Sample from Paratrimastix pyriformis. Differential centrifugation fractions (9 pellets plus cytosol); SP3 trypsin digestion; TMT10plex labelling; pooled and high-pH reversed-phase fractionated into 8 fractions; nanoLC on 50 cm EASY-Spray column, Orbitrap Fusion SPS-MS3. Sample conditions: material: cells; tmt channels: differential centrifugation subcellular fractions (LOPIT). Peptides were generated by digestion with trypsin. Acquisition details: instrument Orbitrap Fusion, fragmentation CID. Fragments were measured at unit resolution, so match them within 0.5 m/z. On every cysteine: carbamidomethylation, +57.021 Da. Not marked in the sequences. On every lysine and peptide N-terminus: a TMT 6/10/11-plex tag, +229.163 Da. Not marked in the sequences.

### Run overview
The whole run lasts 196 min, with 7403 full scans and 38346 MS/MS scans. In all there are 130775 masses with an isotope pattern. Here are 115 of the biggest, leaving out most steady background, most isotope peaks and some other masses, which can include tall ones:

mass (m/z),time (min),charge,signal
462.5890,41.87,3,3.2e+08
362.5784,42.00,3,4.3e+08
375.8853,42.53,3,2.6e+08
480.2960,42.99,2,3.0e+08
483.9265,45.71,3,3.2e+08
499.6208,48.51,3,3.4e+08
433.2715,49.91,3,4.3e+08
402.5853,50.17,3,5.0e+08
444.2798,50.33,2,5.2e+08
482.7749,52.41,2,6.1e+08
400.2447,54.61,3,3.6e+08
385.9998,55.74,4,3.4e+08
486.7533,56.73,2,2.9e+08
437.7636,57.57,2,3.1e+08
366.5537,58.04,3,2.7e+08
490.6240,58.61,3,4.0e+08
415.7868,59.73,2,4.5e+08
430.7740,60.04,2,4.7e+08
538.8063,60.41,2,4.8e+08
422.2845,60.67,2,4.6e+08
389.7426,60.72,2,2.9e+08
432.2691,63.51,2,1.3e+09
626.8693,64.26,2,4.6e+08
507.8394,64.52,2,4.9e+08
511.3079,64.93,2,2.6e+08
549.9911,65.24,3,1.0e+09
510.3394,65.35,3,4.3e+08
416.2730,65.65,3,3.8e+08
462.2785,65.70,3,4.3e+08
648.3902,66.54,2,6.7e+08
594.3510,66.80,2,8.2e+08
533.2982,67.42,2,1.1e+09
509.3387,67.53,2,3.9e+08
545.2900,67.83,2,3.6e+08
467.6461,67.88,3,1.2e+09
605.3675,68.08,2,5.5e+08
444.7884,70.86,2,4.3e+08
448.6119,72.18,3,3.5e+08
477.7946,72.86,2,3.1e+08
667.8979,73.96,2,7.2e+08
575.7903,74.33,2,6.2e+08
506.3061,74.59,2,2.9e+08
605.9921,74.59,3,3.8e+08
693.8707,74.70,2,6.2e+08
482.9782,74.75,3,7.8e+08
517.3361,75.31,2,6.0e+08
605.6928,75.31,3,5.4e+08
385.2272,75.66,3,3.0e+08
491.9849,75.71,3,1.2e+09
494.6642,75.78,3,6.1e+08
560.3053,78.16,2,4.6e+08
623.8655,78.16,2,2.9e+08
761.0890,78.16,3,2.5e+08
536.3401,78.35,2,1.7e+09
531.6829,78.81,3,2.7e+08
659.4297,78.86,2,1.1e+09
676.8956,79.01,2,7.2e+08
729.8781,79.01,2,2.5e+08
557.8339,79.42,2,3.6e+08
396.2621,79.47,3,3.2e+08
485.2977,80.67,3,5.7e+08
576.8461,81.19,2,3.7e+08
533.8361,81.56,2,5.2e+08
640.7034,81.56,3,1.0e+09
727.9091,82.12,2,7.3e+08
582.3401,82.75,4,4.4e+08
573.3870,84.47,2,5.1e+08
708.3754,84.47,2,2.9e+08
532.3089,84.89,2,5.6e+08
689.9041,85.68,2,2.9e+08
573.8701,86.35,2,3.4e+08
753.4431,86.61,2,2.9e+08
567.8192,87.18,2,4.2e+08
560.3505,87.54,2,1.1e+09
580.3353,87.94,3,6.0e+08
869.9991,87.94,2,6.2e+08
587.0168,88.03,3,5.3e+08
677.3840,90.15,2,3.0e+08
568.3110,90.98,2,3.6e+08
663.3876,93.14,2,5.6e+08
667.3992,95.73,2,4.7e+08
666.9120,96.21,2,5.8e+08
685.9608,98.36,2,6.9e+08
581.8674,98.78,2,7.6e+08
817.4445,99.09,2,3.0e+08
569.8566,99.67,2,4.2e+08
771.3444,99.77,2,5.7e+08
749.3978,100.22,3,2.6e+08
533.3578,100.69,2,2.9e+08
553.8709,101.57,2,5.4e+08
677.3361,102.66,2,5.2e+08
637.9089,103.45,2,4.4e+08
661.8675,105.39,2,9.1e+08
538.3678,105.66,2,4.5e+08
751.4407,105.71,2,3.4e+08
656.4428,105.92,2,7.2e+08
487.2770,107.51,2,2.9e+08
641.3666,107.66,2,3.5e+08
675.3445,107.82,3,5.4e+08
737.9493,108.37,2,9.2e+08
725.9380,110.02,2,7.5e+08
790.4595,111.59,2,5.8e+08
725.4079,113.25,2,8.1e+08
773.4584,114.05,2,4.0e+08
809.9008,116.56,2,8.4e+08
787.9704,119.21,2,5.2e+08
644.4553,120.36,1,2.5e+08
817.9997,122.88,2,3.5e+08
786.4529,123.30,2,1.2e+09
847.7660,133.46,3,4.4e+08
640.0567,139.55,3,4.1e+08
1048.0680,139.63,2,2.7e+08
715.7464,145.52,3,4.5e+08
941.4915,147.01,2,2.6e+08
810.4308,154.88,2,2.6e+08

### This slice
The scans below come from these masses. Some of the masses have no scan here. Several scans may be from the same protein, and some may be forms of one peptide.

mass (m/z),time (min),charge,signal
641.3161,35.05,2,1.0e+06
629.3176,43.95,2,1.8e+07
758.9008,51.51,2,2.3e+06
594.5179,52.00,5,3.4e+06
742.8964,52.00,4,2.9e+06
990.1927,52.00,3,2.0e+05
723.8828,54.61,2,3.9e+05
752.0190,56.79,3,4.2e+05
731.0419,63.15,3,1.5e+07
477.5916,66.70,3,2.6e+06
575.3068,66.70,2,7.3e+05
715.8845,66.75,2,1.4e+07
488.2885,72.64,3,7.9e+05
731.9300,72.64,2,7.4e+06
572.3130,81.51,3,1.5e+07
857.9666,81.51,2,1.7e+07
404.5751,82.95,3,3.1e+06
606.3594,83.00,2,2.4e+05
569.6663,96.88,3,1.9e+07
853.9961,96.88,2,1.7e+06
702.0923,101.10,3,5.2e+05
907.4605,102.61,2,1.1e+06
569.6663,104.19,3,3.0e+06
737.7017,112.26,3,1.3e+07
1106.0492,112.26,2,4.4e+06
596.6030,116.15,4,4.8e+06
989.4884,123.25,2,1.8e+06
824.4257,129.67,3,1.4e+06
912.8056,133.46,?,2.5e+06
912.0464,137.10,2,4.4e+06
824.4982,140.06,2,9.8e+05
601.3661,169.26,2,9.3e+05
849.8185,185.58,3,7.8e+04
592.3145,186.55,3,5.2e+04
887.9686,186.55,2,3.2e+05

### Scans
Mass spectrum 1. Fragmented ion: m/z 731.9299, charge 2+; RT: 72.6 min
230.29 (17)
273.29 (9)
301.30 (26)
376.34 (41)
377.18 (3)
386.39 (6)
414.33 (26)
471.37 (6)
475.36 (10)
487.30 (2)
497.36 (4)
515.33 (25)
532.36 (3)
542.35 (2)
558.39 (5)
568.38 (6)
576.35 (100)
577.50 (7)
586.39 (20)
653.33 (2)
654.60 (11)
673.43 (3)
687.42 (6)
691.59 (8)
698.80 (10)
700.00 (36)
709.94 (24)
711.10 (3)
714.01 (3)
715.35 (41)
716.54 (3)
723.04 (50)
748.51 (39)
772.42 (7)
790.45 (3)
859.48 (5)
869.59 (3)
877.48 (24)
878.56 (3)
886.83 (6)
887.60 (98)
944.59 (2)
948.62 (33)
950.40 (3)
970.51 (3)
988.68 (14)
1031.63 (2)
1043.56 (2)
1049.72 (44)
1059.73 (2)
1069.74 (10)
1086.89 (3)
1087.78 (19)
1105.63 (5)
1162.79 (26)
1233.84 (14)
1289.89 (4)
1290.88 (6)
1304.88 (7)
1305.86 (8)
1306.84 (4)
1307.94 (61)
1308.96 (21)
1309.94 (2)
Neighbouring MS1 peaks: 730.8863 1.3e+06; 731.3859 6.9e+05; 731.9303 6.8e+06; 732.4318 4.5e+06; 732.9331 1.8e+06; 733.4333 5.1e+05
Possible sequences:
#1 ALTAEGDTVK	confident
From: E3 ubiquitin-protein ligase HERC2 (PAPYR_6903, A0ABQ8UH86)
Fragment ions:
576.35 → y3
887.60 → b7
723.04 → precursor-H2O 2+
1049.72 → y8
715.35 → b5
376.34 → y1
748.51 → y5
948.62 → y7
301.30 → b1
414.33 → b2
1162.79 → y9
515.33 → b3
877.48 → y6
586.39 → b4
1087.78 → b9
988.68 → b8
475.36 → y2
1069.74 → b9-H2O
273.29 → a1
691.59 → y4
577.50 → y3 M+1
772.42 → b6
568.38 → b4-H2O
687.42 → a5
386.39 → a2
497.36 → b3-H2O
716.54 → b5 M+1
970.51 → b8-H2O
869.59 → b7-H2O
878.56 → y6 M+1
673.43 → y4-H2O
377.18 → y1 M+1
487.30 → a3
1031.63 → y8-H2O
1059.73 → a9

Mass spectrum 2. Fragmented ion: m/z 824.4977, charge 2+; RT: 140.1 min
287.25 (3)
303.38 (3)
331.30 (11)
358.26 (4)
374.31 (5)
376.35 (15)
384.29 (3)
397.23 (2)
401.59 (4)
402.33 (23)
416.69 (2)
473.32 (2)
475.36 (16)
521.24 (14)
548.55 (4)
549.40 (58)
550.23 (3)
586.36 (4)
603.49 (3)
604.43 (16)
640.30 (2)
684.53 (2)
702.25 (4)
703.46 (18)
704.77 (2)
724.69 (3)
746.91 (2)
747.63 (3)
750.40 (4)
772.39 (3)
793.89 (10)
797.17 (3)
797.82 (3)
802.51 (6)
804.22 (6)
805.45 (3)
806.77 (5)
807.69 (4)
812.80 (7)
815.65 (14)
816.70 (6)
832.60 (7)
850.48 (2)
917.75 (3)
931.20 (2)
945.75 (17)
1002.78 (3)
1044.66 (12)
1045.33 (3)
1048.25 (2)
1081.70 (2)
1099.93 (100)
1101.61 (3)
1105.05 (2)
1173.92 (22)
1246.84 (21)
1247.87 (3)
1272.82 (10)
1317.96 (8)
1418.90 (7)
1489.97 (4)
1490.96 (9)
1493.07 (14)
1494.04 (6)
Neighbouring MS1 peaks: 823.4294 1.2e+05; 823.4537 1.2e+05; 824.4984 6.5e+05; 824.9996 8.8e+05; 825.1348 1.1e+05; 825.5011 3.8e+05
Possible sequences:
#1 TAFPWLVEVK	confident
From: E3 ubiquitin-protein ligase HERC2 (PAPYR_6903, A0ABQ8UH86)
Fragment ions:
1099.93 → y7
549.40 → b3
402.33 → b2
1173.92 → b8
1246.84 → y8
703.46 → y4
945.75 → b6
604.43 → y3
475.36 → y2
376.35 → y1
815.65 → precursor-H2O 2+
521.24 → a3
1044.66 → b7
331.30 → b1
1272.82 → b9
1317.96 → y9
832.60 → b5
374.31 → a2
358.26 → y1-H2O
550.23 → b3 M+1
1002.78 → y6
384.29 → b2-H2O
303.38 → a1
1247.87 → y8 M+1
1081.70 → y7-H2O

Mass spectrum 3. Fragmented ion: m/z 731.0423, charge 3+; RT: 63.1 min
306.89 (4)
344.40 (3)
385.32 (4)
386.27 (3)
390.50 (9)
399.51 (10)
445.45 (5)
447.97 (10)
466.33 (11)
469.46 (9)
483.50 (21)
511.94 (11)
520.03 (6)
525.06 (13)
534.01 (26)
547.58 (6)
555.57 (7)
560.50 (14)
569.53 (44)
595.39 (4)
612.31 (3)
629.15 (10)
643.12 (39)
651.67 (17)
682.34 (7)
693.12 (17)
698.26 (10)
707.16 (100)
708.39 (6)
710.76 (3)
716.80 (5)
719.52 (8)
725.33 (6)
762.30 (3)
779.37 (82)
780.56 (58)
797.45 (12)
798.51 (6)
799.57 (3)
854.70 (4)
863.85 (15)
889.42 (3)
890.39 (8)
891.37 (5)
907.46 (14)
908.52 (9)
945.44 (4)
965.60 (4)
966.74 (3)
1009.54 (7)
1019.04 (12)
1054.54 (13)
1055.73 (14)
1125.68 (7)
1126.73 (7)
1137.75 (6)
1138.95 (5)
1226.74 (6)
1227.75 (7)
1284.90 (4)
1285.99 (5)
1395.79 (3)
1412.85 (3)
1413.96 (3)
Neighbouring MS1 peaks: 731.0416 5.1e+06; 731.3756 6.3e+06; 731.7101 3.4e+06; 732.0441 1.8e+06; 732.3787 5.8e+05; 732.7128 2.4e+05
Possible sequences:
#1 RPEGQPATAFQPSEYQR	confident
From: E3 ubiquitin-protein ligase HERC2 (PAPYR_6903, A0ABQ8UH86)
Fragment ions:
707.16 → b11 2+
779.37 → y6
569.53 → b9 2+
643.12 → b10 2+
534.01 → b8 2+
483.50 → b7 2+ or b2
863.85 → b14 2+
907.46 → y7
560.50 → b9-H2O 2+
525.06 → b8-H2O 2+
1054.54 → y8
797.45 → b5
466.33 → y3 or b2-NH3
447.97 → b6 2+
399.51 → b5 2+
390.50 → y6 2+ or b5-H2O 2+
908.52 → y7 M+1
890.39 → y7-NH3
682.34 → y5
1125.68 → y9
1226.74 → y10
1137.75 → b9
798.51 → b5 M+1
1138.95 → b9 M+1
891.37 → y7-NH3 M+1
306.89 → b3 2+
965.60 → b7
1413.96 → b11 M+1
1395.79 → b11-NH3
1412.85 → b11
889.42 → y7-H2O
966.74 → b7 M+1
612.31 → b3

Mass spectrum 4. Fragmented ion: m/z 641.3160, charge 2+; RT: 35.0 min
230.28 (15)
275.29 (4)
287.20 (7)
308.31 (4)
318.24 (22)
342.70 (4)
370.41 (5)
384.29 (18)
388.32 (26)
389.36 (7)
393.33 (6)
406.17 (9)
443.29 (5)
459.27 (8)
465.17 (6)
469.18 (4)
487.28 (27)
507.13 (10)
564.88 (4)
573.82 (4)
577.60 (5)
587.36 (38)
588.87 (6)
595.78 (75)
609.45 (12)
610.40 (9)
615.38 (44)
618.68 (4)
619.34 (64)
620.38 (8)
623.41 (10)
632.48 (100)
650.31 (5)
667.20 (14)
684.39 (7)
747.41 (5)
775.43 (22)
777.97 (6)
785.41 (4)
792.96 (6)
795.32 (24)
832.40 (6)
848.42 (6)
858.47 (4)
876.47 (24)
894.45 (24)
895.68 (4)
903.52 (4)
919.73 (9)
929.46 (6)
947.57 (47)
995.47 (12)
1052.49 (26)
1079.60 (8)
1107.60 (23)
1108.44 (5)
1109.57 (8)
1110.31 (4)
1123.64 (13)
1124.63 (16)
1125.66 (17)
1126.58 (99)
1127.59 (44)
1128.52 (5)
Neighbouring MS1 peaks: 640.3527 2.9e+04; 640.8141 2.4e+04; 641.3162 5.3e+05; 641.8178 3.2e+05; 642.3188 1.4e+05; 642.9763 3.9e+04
Possible sequences:
#1 GTVQCTACR	confident
From: E3 ubiquitin-protein ligase HERC2 (PAPYR_6903, A0ABQ8UH86)
Fragment ions:
632.48 → precursor-H2O 2+
947.57 → b7
615.38 → b4
487.28 → b3
388.32 → b2
894.45 → y7
795.32 → y6
876.47 → b6
1107.60 → b8
318.24 → y2-NH3
775.43 → b5
667.20 → y5
995.47 → y8
507.13 → y4
406.17 → y3
459.27 → a3
1079.60 → a8
287.20 → b1
389.36 → b2 M+1
929.46 → b7-H2O
1108.44 → b8 M+1
747.41 → a5
370.41 → b2-H2O
650.31 → y5-NH3
858.47 → b6-H2O

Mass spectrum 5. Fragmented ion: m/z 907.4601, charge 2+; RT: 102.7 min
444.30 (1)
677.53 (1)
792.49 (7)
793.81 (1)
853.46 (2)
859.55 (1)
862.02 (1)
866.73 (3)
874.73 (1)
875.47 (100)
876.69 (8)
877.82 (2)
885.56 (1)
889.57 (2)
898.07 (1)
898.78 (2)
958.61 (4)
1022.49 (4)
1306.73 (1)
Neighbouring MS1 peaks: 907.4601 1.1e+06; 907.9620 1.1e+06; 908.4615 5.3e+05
Possible sequences:
#1 TLCGM[Oxidation]VDTAAQVFR	tentative
From: E3 ubiquitin-protein ligase HERC2 (PAPYR_6903, A0ABQ8UH86), if the peptide is right
Fragment ions:
792.49 → y7
1022.49 → b7

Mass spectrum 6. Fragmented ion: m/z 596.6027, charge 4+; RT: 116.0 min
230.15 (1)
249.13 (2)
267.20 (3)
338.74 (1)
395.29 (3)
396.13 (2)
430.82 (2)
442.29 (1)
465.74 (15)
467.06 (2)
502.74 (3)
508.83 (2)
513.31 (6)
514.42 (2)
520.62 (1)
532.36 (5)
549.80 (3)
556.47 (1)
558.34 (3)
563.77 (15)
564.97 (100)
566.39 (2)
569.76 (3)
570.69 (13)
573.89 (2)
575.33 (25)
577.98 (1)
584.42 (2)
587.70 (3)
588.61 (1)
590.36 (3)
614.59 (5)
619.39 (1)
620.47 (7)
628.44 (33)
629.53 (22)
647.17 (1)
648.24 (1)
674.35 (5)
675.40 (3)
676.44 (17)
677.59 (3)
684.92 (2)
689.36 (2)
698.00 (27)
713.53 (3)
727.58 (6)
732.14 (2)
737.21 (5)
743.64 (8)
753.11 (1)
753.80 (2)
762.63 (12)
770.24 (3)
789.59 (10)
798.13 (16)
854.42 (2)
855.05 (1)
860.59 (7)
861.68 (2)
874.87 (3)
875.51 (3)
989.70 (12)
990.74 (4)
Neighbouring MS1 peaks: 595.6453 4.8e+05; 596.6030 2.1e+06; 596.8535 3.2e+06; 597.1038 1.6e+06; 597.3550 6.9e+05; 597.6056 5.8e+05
Possible sequences:
#1 LVAYLAEHEPKPFLAAR	confident
From: E3 ubiquitin-protein ligase HERC2 (PAPYR_6903, A0ABQ8UH86)
Fragment ions:
564.97 → y8 2+
628.44 → b9 2+
698.00 → y10 2+
676.44 → b4
798.13 → y12 2+
465.74 → y10 3+
563.77 → b8 2+
762.63 → y11 2+
989.70 → b7
789.59 → b5
860.59 → b6
513.31 → b3
674.35 → y6
990.74 → b7 M+1
677.59 → b4 M+1
514.42 → b3 M+1
861.68 → b6 M+1

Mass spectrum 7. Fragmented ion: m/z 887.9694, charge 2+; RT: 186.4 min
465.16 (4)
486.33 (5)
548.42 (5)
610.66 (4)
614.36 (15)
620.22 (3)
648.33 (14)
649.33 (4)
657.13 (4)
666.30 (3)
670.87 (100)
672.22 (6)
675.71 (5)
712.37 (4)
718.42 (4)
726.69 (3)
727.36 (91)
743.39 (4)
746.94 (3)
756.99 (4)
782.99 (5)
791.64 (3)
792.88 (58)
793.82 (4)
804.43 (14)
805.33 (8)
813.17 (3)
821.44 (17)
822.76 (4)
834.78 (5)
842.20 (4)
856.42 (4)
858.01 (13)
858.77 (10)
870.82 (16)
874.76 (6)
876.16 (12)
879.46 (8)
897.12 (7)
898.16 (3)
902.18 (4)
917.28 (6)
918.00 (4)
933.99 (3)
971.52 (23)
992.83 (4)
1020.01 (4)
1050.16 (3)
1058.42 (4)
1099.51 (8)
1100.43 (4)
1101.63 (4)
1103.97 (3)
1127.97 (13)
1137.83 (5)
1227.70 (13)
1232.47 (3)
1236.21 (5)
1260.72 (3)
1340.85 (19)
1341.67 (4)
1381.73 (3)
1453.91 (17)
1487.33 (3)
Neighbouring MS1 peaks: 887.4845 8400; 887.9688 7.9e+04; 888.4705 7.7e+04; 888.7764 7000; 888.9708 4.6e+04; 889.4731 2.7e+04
Possible sequences:
#1 TEGMPLLQQILMGD	confident
From: E3 ubiquitin-protein ligase HERC2 (PAPYR_6903, A0ABQ8UH86)
Fragment ions:
727.36 → b5-H2O
971.52 → b7
1340.85 → b10
1453.91 → b11
804.43 → y7
648.33 → b4
1227.70 → b9
1099.51 → b8
805.33 → y7 M+1
548.42 → y5
649.33 → b4 M+1
1100.43 → b8 M+1
1341.67 → b10 M+1
620.22 → a4

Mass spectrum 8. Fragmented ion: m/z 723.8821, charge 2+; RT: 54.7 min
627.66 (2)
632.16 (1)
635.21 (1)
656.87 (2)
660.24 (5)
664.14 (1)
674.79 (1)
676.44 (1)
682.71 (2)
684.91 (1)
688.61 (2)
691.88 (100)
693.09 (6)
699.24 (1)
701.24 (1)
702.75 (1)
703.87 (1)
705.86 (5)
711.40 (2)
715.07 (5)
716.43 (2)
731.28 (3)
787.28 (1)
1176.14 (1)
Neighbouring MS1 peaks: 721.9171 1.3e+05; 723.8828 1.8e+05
Possible sequences:
#1 ASSGGAAPPM[Oxidation]LSR	tentative
From: E3 ubiquitin-protein ligase HERC2 (PAPYR_6903, A0ABQ8UH86), if the peptide is right
Fragment ions:
715.07 → precursor-H2O 2+
660.24 → b6
731.28 → b7
716.43 → y6

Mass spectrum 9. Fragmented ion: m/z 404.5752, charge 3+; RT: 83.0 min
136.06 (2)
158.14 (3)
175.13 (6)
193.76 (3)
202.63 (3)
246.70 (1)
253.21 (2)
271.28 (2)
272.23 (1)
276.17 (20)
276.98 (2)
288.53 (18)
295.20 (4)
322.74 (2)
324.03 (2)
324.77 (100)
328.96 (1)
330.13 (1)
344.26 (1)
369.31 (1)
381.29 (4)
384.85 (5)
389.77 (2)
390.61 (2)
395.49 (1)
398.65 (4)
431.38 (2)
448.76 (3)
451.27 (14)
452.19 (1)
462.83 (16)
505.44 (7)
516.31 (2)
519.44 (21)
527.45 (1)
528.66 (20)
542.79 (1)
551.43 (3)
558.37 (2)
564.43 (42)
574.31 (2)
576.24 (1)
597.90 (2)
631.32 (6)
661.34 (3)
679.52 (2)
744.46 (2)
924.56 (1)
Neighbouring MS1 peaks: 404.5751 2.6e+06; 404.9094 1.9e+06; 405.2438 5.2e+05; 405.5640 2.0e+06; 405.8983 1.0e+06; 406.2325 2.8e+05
Possible sequences:
#1 RFDLYLR	confident
From: E3 ubiquitin-protein ligase HERC2 (PAPYR_6903, A0ABQ8UH86)
Fragment ions:
324.77 → b3 2+
564.43 → y4
519.44 → b6 2+
288.53 → y2
462.83 → b5 2+
451.27 → y3
505.44 → a2
631.32 → b3-NH3
175.13 → y1
398.65 → precursor-H2O 3+
381.29 → b4 2+
661.34 → y5-H2O
193.76 → b1 2+
158.14 → y1-NH3
744.46 → b4-NH3
452.19 → y3 M+1
924.56 → b5

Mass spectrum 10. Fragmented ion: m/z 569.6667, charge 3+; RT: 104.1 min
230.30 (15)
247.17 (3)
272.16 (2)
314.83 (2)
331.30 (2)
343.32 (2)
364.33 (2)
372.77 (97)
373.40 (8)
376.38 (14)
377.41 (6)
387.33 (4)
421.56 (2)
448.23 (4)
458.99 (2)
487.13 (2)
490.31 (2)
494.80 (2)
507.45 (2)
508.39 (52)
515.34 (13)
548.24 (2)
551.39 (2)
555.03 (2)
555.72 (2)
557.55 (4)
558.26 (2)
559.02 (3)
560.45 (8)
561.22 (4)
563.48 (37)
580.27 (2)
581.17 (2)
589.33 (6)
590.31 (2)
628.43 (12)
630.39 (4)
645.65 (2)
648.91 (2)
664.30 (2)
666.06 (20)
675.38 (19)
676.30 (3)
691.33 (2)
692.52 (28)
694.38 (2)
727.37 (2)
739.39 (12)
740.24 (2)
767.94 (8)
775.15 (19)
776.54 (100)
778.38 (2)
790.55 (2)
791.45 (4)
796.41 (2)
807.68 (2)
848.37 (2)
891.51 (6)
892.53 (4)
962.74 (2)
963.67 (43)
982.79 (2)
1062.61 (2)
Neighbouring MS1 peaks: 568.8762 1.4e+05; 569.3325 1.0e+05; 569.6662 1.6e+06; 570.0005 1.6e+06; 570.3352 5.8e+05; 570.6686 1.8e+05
Possible sequences:
#1 FADEVGDVLRK	confident
From: E3 ubiquitin-protein ligase HERC2 (PAPYR_6903, A0ABQ8UH86)
Fragment ions:
372.77 → y4 2+
508.39 → y7 2+
963.67 → b7
563.48 → b3
692.52 → b4
666.06 → y10 2+
376.38 → y1
387.33 → b5-H2O 2+
791.45 → b5
1062.61 → b8
645.65 → y3

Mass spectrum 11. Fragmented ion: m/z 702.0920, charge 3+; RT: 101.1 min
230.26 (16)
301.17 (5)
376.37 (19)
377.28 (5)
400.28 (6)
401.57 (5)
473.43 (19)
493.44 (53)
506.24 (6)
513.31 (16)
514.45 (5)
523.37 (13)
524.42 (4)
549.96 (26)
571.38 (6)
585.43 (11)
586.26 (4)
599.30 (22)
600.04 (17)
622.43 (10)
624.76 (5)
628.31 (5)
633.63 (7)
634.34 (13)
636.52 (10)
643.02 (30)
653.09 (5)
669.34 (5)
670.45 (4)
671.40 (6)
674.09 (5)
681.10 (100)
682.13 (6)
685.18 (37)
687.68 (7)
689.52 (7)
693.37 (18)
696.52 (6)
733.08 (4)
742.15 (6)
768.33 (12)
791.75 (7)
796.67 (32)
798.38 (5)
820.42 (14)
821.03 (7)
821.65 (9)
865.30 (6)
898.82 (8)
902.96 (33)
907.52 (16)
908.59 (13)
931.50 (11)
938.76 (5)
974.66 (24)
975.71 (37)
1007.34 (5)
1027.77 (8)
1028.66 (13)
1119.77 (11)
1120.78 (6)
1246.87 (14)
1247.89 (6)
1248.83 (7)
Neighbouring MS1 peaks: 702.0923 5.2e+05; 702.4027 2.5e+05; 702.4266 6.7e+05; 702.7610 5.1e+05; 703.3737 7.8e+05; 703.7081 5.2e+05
Possible sequences:
#1 APDKDIVSPTVFK	confident
From: E3 ubiquitin-protein ligase HERC2 (PAPYR_6903, A0ABQ8UH86)
Fragment ions:
493.44 → b5 2+
902.96 → y12 2+
796.67 → y10 2+
643.02 → b8 2+
549.96 → b6 2+
599.30 → b7 2+
376.37 → y1
907.52 → y6
513.31 → b3
820.42 → y5
523.37 → y2
1119.77 → y8
622.43 → y3
506.24 → y2-NH3
742.15 → b10 2+
1120.78 → y8 M+1
377.28 → y1 M+1
301.17 → b1
514.45 → b3 M+1
524.42 → y2 M+1
733.08 → b10-H2O 2+

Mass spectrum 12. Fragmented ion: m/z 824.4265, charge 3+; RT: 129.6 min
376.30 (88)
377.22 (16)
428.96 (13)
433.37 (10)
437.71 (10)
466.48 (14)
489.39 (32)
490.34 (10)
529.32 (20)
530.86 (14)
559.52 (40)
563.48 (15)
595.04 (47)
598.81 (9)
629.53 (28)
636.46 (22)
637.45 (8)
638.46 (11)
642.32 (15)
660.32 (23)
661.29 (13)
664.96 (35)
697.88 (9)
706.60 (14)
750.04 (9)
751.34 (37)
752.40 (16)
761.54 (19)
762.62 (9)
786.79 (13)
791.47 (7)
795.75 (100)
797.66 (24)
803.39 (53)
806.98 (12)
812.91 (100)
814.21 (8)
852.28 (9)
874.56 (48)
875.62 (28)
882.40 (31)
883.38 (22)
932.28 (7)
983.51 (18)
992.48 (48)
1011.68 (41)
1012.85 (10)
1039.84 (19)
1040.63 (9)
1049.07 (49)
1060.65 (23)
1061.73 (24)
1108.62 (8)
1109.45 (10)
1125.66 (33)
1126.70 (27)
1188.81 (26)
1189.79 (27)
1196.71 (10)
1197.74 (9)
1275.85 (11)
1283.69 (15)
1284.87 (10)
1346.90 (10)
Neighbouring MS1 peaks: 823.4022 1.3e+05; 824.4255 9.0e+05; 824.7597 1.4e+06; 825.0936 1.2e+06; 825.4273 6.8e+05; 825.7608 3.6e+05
Possible sequences:
#1 SLVMTLGEGASANEMDM[Oxidation]LK	confident
From: E3 ubiquitin-protein ligase HERC2 (PAPYR_6903, A0ABQ8UH86)
Fragment ions:
795.75 → b14 2+
376.30 → y1
874.56 → b6
595.04 → b10 2+
1011.68 → y6
559.52 → b9 2+
751.34 → y4
664.96 → b12-H2O 2+
1125.66 → y7
489.39 → y2
882.40 → y5
629.53 → b11-H2O 2+
875.62 → b6 M+1
1126.70 → y7 M+1
1188.81 → b10
1060.65 → b8
660.32 → b4
636.46 → y3
883.38 → y5 M+1
529.32 → b3
761.54 → b5
752.40 → y4 M+1
377.22 → y1 M+1
642.32 → y9 2+ or b4-H2O
563.48 → y7 2+
1283.69 → y9
706.60 → y11 2+
638.46 → b11 2+
1275.85 → b11
1346.90 → b12
1284.87 → y9 M+1
490.34 → y2 M+1
1012.85 → y6 M+1
1196.71 → y8
598.81 → y8 2+
1197.74 → y8 M+1
762.62 → b5 M+1
1108.62 → y7-NH3
637.45 → y3 M+1

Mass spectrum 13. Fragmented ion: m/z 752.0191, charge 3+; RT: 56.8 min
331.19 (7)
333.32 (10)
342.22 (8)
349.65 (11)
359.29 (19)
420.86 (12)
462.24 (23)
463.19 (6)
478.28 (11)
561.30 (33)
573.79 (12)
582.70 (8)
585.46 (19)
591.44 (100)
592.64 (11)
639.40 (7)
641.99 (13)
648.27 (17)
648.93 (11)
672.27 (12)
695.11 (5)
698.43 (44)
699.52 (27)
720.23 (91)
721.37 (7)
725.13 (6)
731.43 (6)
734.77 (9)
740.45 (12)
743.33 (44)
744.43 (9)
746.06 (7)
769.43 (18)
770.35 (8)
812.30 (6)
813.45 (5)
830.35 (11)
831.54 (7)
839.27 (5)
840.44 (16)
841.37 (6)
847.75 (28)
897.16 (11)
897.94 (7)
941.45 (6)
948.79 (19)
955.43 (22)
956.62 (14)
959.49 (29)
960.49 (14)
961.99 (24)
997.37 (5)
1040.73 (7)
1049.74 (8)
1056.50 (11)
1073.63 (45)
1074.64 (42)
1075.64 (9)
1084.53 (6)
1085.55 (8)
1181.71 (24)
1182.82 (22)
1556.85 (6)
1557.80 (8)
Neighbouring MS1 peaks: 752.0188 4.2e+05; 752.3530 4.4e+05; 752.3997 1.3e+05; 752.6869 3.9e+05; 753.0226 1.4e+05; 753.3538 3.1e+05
Possible sequences:
#1 EPESASENPEDAAHVEASR	confident
From: E3 ubiquitin-protein ligase HERC2 (PAPYR_6903, A0ABQ8UH86)
Fragment ions:
591.44 → y11 2+
1073.63 → b8
743.33 → b12 2+ or b5
698.43 → y6
561.30 → y5
959.49 → b7
847.75 → b14 2+
1181.71 → y11
462.24 → y4
955.43 → y9
1182.82 → y11 M+1
585.46 → b3
359.29 → b1
948.79 → y18 2+
769.43 → y7
648.27 → y12 2+
840.44 → y8
960.49 → b7 M+1
956.62 → y9 M+1
672.27 → b4
420.86 → y8 2+
478.28 → y9 2+
830.35 → b6
897.16 → b15 2+
349.65 → y6 2+
1056.50 → b8-NH3
333.32 → y3
770.35 → y7 M+1
1040.73 → b18 2+
831.54 → b6 M+1
639.40 → y12-H2O 2+
331.19 → a1
746.06 → precursor-H2O 3+
1084.53 → y10
841.37 → y8 M+1
463.19 → y4 M+1
941.45 → b7-H2O
1556.85 → b13

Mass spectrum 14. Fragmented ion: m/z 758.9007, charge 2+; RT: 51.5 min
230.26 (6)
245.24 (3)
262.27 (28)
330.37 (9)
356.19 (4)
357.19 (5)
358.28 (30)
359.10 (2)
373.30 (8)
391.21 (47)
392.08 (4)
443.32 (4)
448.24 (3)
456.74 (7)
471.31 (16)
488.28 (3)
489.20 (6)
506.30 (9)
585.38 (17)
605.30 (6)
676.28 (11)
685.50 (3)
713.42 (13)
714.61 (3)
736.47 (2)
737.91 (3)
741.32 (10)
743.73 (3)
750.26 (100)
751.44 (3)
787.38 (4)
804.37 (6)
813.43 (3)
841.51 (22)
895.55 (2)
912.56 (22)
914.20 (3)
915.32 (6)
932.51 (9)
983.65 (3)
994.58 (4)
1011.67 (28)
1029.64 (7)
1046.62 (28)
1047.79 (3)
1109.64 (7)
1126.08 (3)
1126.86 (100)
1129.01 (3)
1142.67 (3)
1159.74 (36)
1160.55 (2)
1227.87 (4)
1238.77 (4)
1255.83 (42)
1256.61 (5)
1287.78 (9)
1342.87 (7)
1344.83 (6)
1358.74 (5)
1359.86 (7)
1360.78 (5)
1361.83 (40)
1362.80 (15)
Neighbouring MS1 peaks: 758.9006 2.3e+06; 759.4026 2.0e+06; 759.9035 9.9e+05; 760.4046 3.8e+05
Possible sequences:
#1 QLNQQAVDESR	confident
From: E3 ubiquitin-protein ligase HERC2 (PAPYR_6903, A0ABQ8UH86)
Fragment ions:
750.26 → precursor-H2O 2+
391.21 → y3
1255.83 → b9
1159.74 → y10
358.28 → b1
262.27 → y2
1011.67 → b7
1046.62 → y9
841.51 → b5
912.56 → b6
585.38 → b3
471.31 → b2
713.42 → b4
676.28 → y6
330.37 → a1
506.30 → y4
932.51 → y8
373.30 → y3-H2O
1342.87 → b10
1109.64 → b8-NH3
605.30 → y5
804.37 → y7
489.20 → y4-NH3
787.38 → y7-NH3
1238.77 → b9-NH3
443.32 → a2
392.08 → y3 M+1
994.58 → b7-NH3
685.50 → a4
245.24 → y2-NH3
714.61 → b4 M+1
488.28 → y4-H2O
983.65 → a7
1142.67 → y10-NH3
1047.79 → y9 M+1
1160.55 → y10 M+1
895.55 → b6-NH3
359.10 → b1 M+1

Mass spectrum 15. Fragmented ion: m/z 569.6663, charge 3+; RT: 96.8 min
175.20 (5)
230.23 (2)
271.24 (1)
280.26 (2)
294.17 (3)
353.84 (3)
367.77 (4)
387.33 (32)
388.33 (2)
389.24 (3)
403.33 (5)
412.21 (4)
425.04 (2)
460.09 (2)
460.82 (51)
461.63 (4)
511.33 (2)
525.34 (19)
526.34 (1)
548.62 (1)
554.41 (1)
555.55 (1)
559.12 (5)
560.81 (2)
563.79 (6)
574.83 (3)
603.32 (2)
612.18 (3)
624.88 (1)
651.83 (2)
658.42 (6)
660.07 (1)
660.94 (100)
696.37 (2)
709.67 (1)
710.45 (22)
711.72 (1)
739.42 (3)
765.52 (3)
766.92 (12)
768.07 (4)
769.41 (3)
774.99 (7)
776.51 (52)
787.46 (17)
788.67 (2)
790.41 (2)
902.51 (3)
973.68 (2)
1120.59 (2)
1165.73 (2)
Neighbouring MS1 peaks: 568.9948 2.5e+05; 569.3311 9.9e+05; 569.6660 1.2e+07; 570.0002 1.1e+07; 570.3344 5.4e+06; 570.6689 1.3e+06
Possible sequences:
#1 KFADEVGDVLR	confident
From: E3 ubiquitin-protein ligase HERC2 (PAPYR_6903, A0ABQ8UH86)
Fragment ions:
660.94 → b8 2+
460.82 → b4 2+
387.33 → y3
710.45 → b9 2+
525.34 → b5 2+
787.46 → y7
766.92 → b10 2+
563.79 → precursor-H2O 3+
658.42 → y6
403.33 → b3 2+
175.20 → y1
367.77 → b2 2+
294.17 → b1 2+
902.51 → y8
574.83 → b6 2+
769.41 → y7-H2O
603.32 → b7 2+
280.26 → y5 2+
973.68 → y9
560.81 → y10 2+
1120.59 → y10
388.33 → y3 M+1

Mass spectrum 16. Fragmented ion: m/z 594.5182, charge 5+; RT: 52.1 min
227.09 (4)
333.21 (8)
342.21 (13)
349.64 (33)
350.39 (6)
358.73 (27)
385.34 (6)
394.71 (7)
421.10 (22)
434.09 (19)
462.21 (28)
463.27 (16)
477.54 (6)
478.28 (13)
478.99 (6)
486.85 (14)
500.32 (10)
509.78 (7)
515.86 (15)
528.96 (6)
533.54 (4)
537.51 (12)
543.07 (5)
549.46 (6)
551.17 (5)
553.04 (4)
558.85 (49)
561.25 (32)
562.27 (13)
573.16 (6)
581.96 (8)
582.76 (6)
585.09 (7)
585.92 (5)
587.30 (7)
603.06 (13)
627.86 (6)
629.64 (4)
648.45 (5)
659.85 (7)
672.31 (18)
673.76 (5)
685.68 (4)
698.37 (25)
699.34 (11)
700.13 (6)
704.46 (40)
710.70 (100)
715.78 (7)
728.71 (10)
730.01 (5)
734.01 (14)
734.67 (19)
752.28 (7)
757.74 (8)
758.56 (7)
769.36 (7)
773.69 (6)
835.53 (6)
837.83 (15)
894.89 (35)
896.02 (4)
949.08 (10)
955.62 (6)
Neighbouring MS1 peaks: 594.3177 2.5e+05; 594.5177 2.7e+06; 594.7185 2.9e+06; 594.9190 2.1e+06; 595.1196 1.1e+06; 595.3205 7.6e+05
Compared with scan 13, the neutral mass is about 714.52 Da heavier. Recurring here: scan 13's y4, y5, y6, y6 2+, y7, y9, y9 2+ and y12 2+.
Possible sequences:
#1 KKEPESASENPEDAAHVEASR	confident
From: E3 ubiquitin-protein ligase HERC2 (PAPYR_6903, A0ABQ8UH86)
Fragment ions:
710.70 → b13 3+
894.89 → b10 2+
349.64 → y6 2+
561.25 → y5
462.21 → y4
698.37 → y6
672.31 → b12 3+
837.83 → b9 2+
562.27 → y5 M+1
478.28 → y9 2+
537.51 → b3 2+
699.34 → y6 M+1
333.21 → y3
587.30 → b1
769.36 → y7
955.62 → y9
835.53 → y16 2+
648.45 → y12 2+

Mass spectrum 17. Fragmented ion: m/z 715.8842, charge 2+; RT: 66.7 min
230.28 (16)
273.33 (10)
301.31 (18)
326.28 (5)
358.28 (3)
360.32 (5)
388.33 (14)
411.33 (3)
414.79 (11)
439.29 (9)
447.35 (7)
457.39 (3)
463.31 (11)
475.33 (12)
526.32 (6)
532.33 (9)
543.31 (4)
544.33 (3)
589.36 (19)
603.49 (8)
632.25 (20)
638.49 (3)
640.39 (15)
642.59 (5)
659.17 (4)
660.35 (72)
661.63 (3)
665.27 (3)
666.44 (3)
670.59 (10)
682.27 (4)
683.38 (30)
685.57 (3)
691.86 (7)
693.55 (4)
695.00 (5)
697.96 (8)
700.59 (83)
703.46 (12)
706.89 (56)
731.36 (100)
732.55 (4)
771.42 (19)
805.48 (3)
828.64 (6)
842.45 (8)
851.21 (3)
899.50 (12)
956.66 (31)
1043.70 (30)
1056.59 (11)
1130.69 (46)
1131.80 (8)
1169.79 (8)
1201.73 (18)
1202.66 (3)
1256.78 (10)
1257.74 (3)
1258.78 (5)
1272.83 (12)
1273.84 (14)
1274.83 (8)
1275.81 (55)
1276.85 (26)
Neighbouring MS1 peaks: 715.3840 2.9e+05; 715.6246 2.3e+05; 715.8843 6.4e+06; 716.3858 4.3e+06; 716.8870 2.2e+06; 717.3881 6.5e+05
Possible sequences:
#1 ASSGGAAPPMLSR	confident
From: E3 ubiquitin-protein ligase HERC2 (PAPYR_6903, A0ABQ8UH86)
Fragment ions:
731.36 → b7
700.59 → y6
660.35 → b6
706.89 → precursor-H2O 2+
1130.69 → y12
956.66 → y10
683.38 → y6-NH3
1043.70 → y11
771.42 → y7
589.36 → b5
301.31 → b1
388.33 → b2
475.33 → b3
703.46 → a7
899.50 → y9
1056.59 → b10
273.33 → a1
1256.78 → b12
532.33 → b4
842.45 → y8
1131.80 → y12 M+1
1169.79 → b11
603.49 → y5
447.35 → a3
828.64 → b8
360.32 → a2
732.55 → b7 M+1
1257.74 → b12 M+1
457.39 → b3-H2O
358.28 → y3-NH3

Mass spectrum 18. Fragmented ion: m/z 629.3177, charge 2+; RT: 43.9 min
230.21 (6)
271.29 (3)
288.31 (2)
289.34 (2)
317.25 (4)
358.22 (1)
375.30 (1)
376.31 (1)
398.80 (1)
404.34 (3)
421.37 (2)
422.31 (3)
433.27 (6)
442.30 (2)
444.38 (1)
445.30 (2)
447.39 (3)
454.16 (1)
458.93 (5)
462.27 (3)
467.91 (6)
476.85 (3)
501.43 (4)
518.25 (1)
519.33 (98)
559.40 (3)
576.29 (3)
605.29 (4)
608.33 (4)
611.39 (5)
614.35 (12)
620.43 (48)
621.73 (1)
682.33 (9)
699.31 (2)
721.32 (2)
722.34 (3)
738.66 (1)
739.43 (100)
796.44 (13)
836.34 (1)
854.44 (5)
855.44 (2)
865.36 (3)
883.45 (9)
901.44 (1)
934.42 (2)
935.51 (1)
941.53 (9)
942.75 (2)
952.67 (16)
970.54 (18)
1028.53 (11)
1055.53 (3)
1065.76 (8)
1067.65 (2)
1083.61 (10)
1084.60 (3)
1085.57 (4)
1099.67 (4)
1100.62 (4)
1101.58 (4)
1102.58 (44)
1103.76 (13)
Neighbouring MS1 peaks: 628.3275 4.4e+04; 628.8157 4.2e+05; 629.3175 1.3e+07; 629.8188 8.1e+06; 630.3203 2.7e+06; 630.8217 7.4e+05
Possible sequences:
#1 SSDYNSSIR	confident
From: E3 ubiquitin-protein ligase HERC2 (PAPYR_6903, A0ABQ8UH86)
Fragment ions:
739.43 → y6
519.33 → b3
620.43 → precursor-H2O 2+
970.54 → b7
796.44 → b5
1083.61 → b8
941.53 → y8
682.33 → b4
883.45 → b6
854.44 → y7
317.25 → b1
501.43 → b3-H2O
865.36 → b6-H2O
404.34 → b2
576.29 → y5
271.29 → y2-NH3
1084.60 → b8 M+1
559.40 → y5-NH3
722.34 → y6-NH3
445.30 → y4-NH3
288.31 → y2
375.30 → y3

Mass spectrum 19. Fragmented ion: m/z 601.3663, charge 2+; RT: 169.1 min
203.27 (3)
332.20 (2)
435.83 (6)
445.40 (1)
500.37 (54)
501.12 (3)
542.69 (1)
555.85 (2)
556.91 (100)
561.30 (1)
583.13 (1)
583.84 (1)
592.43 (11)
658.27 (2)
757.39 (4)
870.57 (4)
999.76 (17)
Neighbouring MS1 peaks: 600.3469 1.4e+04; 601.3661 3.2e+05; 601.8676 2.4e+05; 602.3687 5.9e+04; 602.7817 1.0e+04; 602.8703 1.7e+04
Possible sequences:
#1 SLVEVLELA	confident
From: E3 ubiquitin-protein ligase HERC2 (PAPYR_6903, A0ABQ8UH86)
Fragment ions:
999.76 → b7
592.43 → precursor-H2O 2+
757.39 → b5
870.57 → b6
203.27 → y2
332.20 → y3
658.27 → b4

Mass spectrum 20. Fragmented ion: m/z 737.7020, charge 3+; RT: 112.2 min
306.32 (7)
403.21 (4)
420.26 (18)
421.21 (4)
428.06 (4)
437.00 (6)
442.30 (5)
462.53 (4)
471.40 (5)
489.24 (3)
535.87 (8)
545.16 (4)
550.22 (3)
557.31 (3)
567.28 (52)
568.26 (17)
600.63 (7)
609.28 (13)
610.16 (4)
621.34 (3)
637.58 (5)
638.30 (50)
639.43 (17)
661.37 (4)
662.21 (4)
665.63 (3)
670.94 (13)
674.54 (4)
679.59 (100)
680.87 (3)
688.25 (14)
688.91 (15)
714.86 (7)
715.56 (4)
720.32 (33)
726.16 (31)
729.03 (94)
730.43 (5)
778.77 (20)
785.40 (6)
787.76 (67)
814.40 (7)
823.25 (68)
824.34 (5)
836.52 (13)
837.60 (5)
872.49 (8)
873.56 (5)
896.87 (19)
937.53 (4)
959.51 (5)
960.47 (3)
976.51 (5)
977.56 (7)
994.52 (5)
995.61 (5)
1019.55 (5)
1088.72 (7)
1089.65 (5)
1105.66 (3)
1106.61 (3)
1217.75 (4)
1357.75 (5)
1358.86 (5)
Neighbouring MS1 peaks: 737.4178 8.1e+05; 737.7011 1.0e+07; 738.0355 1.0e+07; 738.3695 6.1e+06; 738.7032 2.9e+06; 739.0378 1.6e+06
Possible sequences:
#1 VLDNNSSEEGTVVAFNMR	confident
From: E3 ubiquitin-protein ligase HERC2 (PAPYR_6903, A0ABQ8UH86)
Fragment ions:
679.59 → b11-H2O 2+
729.03 → b12-H2O 2+
823.25 → b14 2+
787.76 → b13 2+
567.28 → y4
638.30 → y5
778.77 → b13-H2O 2+
896.87 → b15 2+
420.26 → y3
568.26 → y4 M+1
639.43 → y5 M+1
688.25 → b11 2+
836.52 → y7
609.28 → b9 2+
872.49 → b6
306.32 → y2
1088.72 → b8
977.56 → y9-NH3
785.40 → b5
976.51 → y9-H2O
442.30 → b2
994.52 → y9
873.56 → b6 M+1
837.60 → y7 M+1
1089.65 → b8 M+1
959.51 → b7
421.21 → y3 M+1
1217.75 → b9
937.53 → y8
403.21 → y3-NH3
1106.61 → y10-NH3
557.31 → b3
960.47 → b7 M+1
621.34 → y5-NH3

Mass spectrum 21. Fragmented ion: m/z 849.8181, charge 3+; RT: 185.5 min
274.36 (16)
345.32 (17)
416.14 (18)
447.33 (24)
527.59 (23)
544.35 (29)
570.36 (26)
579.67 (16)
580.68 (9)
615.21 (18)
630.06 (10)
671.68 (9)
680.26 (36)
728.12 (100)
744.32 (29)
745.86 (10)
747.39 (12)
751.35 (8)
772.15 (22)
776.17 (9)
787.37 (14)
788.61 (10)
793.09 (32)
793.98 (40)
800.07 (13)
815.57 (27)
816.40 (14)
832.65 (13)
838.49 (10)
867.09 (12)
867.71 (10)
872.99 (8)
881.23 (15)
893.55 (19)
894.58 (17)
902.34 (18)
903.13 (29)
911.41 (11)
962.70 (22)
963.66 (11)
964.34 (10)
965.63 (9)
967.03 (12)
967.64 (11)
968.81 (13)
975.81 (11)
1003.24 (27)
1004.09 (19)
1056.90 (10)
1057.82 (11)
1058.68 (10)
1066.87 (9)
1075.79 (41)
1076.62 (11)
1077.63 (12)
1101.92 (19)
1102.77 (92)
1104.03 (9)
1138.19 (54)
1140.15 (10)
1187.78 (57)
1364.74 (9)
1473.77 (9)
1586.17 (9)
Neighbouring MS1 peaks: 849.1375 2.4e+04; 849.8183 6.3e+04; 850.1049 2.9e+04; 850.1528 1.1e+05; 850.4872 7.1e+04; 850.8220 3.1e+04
Possible sequences:
#1 AGLVPLLYTDSILFAEAQAAVR	confident
From: E3 ubiquitin-protein ligase HERC2 (PAPYR_6903, A0ABQ8UH86)
Fragment ions:
728.12 → b12-H2O 2+
1075.79 → y10
680.26 → b11 2+
793.09 → b13 2+
744.32 → y7
544.35 → y5
815.57 → y8
570.36 → b4
962.70 → y9
893.55 → b7
416.14 → y4
615.21 → y6
345.32 → y3
274.36 → y2
816.40 → y8 M+1
967.03 → b16 2+
867.09 → b14 2+
1076.62 → y10 M+1
1057.82 → b18-H2O 2+
963.66 → y9 M+1
1066.87 → b18 2+

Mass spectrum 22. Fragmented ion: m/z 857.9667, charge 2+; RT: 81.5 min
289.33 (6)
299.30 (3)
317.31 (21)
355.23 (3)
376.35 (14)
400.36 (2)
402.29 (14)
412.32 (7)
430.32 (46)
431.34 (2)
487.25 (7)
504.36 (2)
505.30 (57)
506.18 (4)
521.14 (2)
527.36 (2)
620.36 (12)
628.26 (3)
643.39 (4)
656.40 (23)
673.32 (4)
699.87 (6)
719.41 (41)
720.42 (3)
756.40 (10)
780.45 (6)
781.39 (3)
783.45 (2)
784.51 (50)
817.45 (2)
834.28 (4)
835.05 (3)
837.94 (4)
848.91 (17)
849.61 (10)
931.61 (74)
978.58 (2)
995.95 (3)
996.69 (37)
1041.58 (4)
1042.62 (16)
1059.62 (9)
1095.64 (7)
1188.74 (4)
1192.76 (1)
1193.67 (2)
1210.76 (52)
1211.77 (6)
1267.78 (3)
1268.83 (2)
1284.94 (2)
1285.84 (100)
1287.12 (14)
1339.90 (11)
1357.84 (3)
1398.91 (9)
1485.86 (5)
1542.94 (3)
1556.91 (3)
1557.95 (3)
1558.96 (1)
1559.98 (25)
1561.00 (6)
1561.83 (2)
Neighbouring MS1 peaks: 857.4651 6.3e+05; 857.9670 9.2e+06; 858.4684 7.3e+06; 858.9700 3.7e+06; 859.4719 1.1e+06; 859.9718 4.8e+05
Possible sequences:
#1 SLPEQPDVDEK	confident
From: E3 ubiquitin-protein ligase HERC2 (PAPYR_6903, A0ABQ8UH86)
Fragment ions:
1285.84 → y9
931.61 → y6
505.30 → y2
1210.76 → b9
784.51 → b5
430.32 → b2
719.41 → y4
996.69 → b7
656.40 → b4
317.31 → b1
848.91 → precursor-H2O 2+
1042.62 → y7-NH3
376.35 → y1
402.29 → a2
620.36 → y3
1339.90 → b10
756.40 → a5
1398.91 → y10
1059.62 → y7
1095.64 → b8
412.32 → b2-H2O
487.25 → y2-H2O
289.33 → a1
1211.77 → b9 M+1
699.87 → y10 2+
1041.58 → y7-H2O
1188.74 → y8
506.18 → y2 M+1
643.39 → y9 2+
1267.78 → y9-H2O
720.42 → y4 M+1
817.45 → y5-NH3
431.34 → b2 M+1
527.36 → b3
1193.67 → b9-NH3
978.58 → b7-H2O
1192.76 → b9-H2O

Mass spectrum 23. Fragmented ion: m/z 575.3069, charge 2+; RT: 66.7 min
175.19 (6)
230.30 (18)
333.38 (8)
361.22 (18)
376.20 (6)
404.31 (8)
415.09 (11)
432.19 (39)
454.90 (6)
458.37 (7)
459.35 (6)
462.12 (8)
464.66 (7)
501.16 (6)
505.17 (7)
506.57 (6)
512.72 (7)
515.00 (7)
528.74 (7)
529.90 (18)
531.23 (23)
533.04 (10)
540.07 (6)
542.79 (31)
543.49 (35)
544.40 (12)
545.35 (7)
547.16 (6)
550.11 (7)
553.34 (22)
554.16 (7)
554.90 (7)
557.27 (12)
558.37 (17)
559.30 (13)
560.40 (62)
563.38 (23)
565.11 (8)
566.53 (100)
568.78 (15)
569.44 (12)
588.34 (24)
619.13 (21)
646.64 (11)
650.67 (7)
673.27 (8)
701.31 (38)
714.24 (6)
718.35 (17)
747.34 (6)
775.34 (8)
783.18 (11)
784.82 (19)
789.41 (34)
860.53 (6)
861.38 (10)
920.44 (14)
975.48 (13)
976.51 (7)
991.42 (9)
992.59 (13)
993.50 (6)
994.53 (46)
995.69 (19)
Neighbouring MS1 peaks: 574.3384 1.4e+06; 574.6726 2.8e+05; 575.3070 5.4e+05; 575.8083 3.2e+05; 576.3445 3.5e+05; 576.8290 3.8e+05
Possible sequences:
#1 MAVGICNR	confident
From: E3 ubiquitin-protein ligase HERC2 (PAPYR_6903, A0ABQ8UH86)
Fragment ions:
566.53 → precursor-H2O 2+
432.19 → b2
701.31 → b5
789.41 → y7
588.34 → b4
531.23 → b3
361.22 → b1
718.35 → y6
975.48 → b7
861.38 → b6
404.31 → a2
976.51 → b7 M+1
175.19 → y1

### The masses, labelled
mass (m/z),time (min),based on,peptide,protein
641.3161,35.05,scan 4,GTVQCTACR,E3 ubiquitin-protein ligase HERC2 (A0ABQ8UH86)
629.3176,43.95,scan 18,SSDYNSSIR,E3 ubiquitin-protein ligase HERC2 (A0ABQ8UH86)
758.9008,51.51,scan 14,QLNQQAVDESR,E3 ubiquitin-protein ligase HERC2 (A0ABQ8UH86)
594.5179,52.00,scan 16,KKEPESASENPEDAAHVEASR,E3 ubiquitin-protein ligase HERC2 (A0ABQ8UH86)
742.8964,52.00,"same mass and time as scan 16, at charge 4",KKEPESASENPEDAAHVEASR,E3 ubiquitin-protein ligase HERC2 (A0ABQ8UH86)
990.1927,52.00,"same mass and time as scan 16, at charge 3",KKEPESASENPEDAAHVEASR,E3 ubiquitin-protein ligase HERC2 (A0ABQ8UH86)
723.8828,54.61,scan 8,ASSGGAAPPM[Oxidation]LSR (uncertain),"E3 ubiquitin-protein ligase HERC2 (A0ABQ8UH86), if the peptide is right"
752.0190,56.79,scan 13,EPESASENPEDAAHVEASR,E3 ubiquitin-protein ligase HERC2 (A0ABQ8UH86)
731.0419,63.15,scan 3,RPEGQPATAFQPSEYQR,E3 ubiquitin-protein ligase HERC2 (A0ABQ8UH86)
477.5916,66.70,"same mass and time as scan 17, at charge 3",ASSGGAAPPMLSR,E3 ubiquitin-protein ligase HERC2 (A0ABQ8UH86)
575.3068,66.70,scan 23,MAVGICNR,E3 ubiquitin-protein ligase HERC2 (A0ABQ8UH86)
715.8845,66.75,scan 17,ASSGGAAPPMLSR,E3 ubiquitin-protein ligase HERC2 (A0ABQ8UH86)
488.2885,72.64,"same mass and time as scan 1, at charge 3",ALTAEGDTVK,E3 ubiquitin-protein ligase HERC2 (A0ABQ8UH86)
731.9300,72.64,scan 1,ALTAEGDTVK,E3 ubiquitin-protein ligase HERC2 (A0ABQ8UH86)
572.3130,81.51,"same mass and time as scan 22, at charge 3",SLPEQPDVDEK,E3 ubiquitin-protein ligase HERC2 (A0ABQ8UH86)
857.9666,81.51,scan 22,SLPEQPDVDEK,E3 ubiquitin-protein ligase HERC2 (A0ABQ8UH86)
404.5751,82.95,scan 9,RFDLYLR,E3 ubiquitin-protein ligase HERC2 (A0ABQ8UH86)
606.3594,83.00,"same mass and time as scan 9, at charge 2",RFDLYLR,E3 ubiquitin-protein ligase HERC2 (A0ABQ8UH86)
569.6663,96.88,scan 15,KFADEVGDVLR,E3 ubiquitin-protein ligase HERC2 (A0ABQ8UH86)
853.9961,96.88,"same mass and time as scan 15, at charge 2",KFADEVGDVLR,E3 ubiquitin-protein ligase HERC2 (A0ABQ8UH86)
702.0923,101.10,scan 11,APDKDIVSPTVFK,E3 ubiquitin-protein ligase HERC2 (A0ABQ8UH86)
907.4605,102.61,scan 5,TLCGM[Oxidation]VDTAAQVFR (uncertain),"E3 ubiquitin-protein ligase HERC2 (A0ABQ8UH86), if the peptide is right"
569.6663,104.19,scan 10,FADEVGDVLRK,E3 ubiquitin-protein ligase HERC2 (A0ABQ8UH86)
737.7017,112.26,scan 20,VLDNNSSEEGTVVAFNMR,E3 ubiquitin-protein ligase HERC2 (A0ABQ8UH86)
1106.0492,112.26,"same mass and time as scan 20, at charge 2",VLDNNSSEEGTVVAFNMR,E3 ubiquitin-protein ligase HERC2 (A0ABQ8UH86)
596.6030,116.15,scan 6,LVAYLAEHEPKPFLAAR,E3 ubiquitin-protein ligase HERC2 (A0ABQ8UH86)
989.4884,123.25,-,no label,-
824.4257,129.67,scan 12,SLVMTLGEGASANEMDM[Oxidation]LK,E3 ubiquitin-protein ligase HERC2 (A0ABQ8UH86)
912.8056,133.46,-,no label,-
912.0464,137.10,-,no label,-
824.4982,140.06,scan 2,TAFPWLVEVK,E3 ubiquitin-protein ligase HERC2 (A0ABQ8UH86)
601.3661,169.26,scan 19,SLVEVLELA,E3 ubiquitin-protein ligase HERC2 (A0ABQ8UH86)
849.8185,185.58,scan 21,AGLVPLLYTDSILFAEAQAAVR,E3 ubiquitin-protein ligase HERC2 (A0ABQ8UH86)
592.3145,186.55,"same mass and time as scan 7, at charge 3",TEGMPLLQQILMGD,E3 ubiquitin-protein ligase HERC2 (A0ABQ8UH86)
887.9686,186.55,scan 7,TEGMPLLQQILMGD,E3 ubiquitin-protein ligase HERC2 (A0ABQ8UH86)

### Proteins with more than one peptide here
- Scans 1, 2, 3, 4, 6, 7, 9, 10, 11, 12, 13, 14, 15, 16, 17, 18, 19, 20, 21, 22 and 23: 21 peptides of E3 ubiquitin-protein ligase HERC2 (PAPYR_6903, A0ABQ8UH86). These scans cover residues 886-899, 907-923, 935-956, 1051-1063, 1286-1302, 1544-1564, 1629-1638, 1693-1710, 1757-1776, 1989-1996, 2021-2029, 2107-2119, 2158-2169, 2284-2300, 2395-2405, 2853-2871 and 3108-3116 of its 4214 residues. Scans 5 and 8 may belong here too.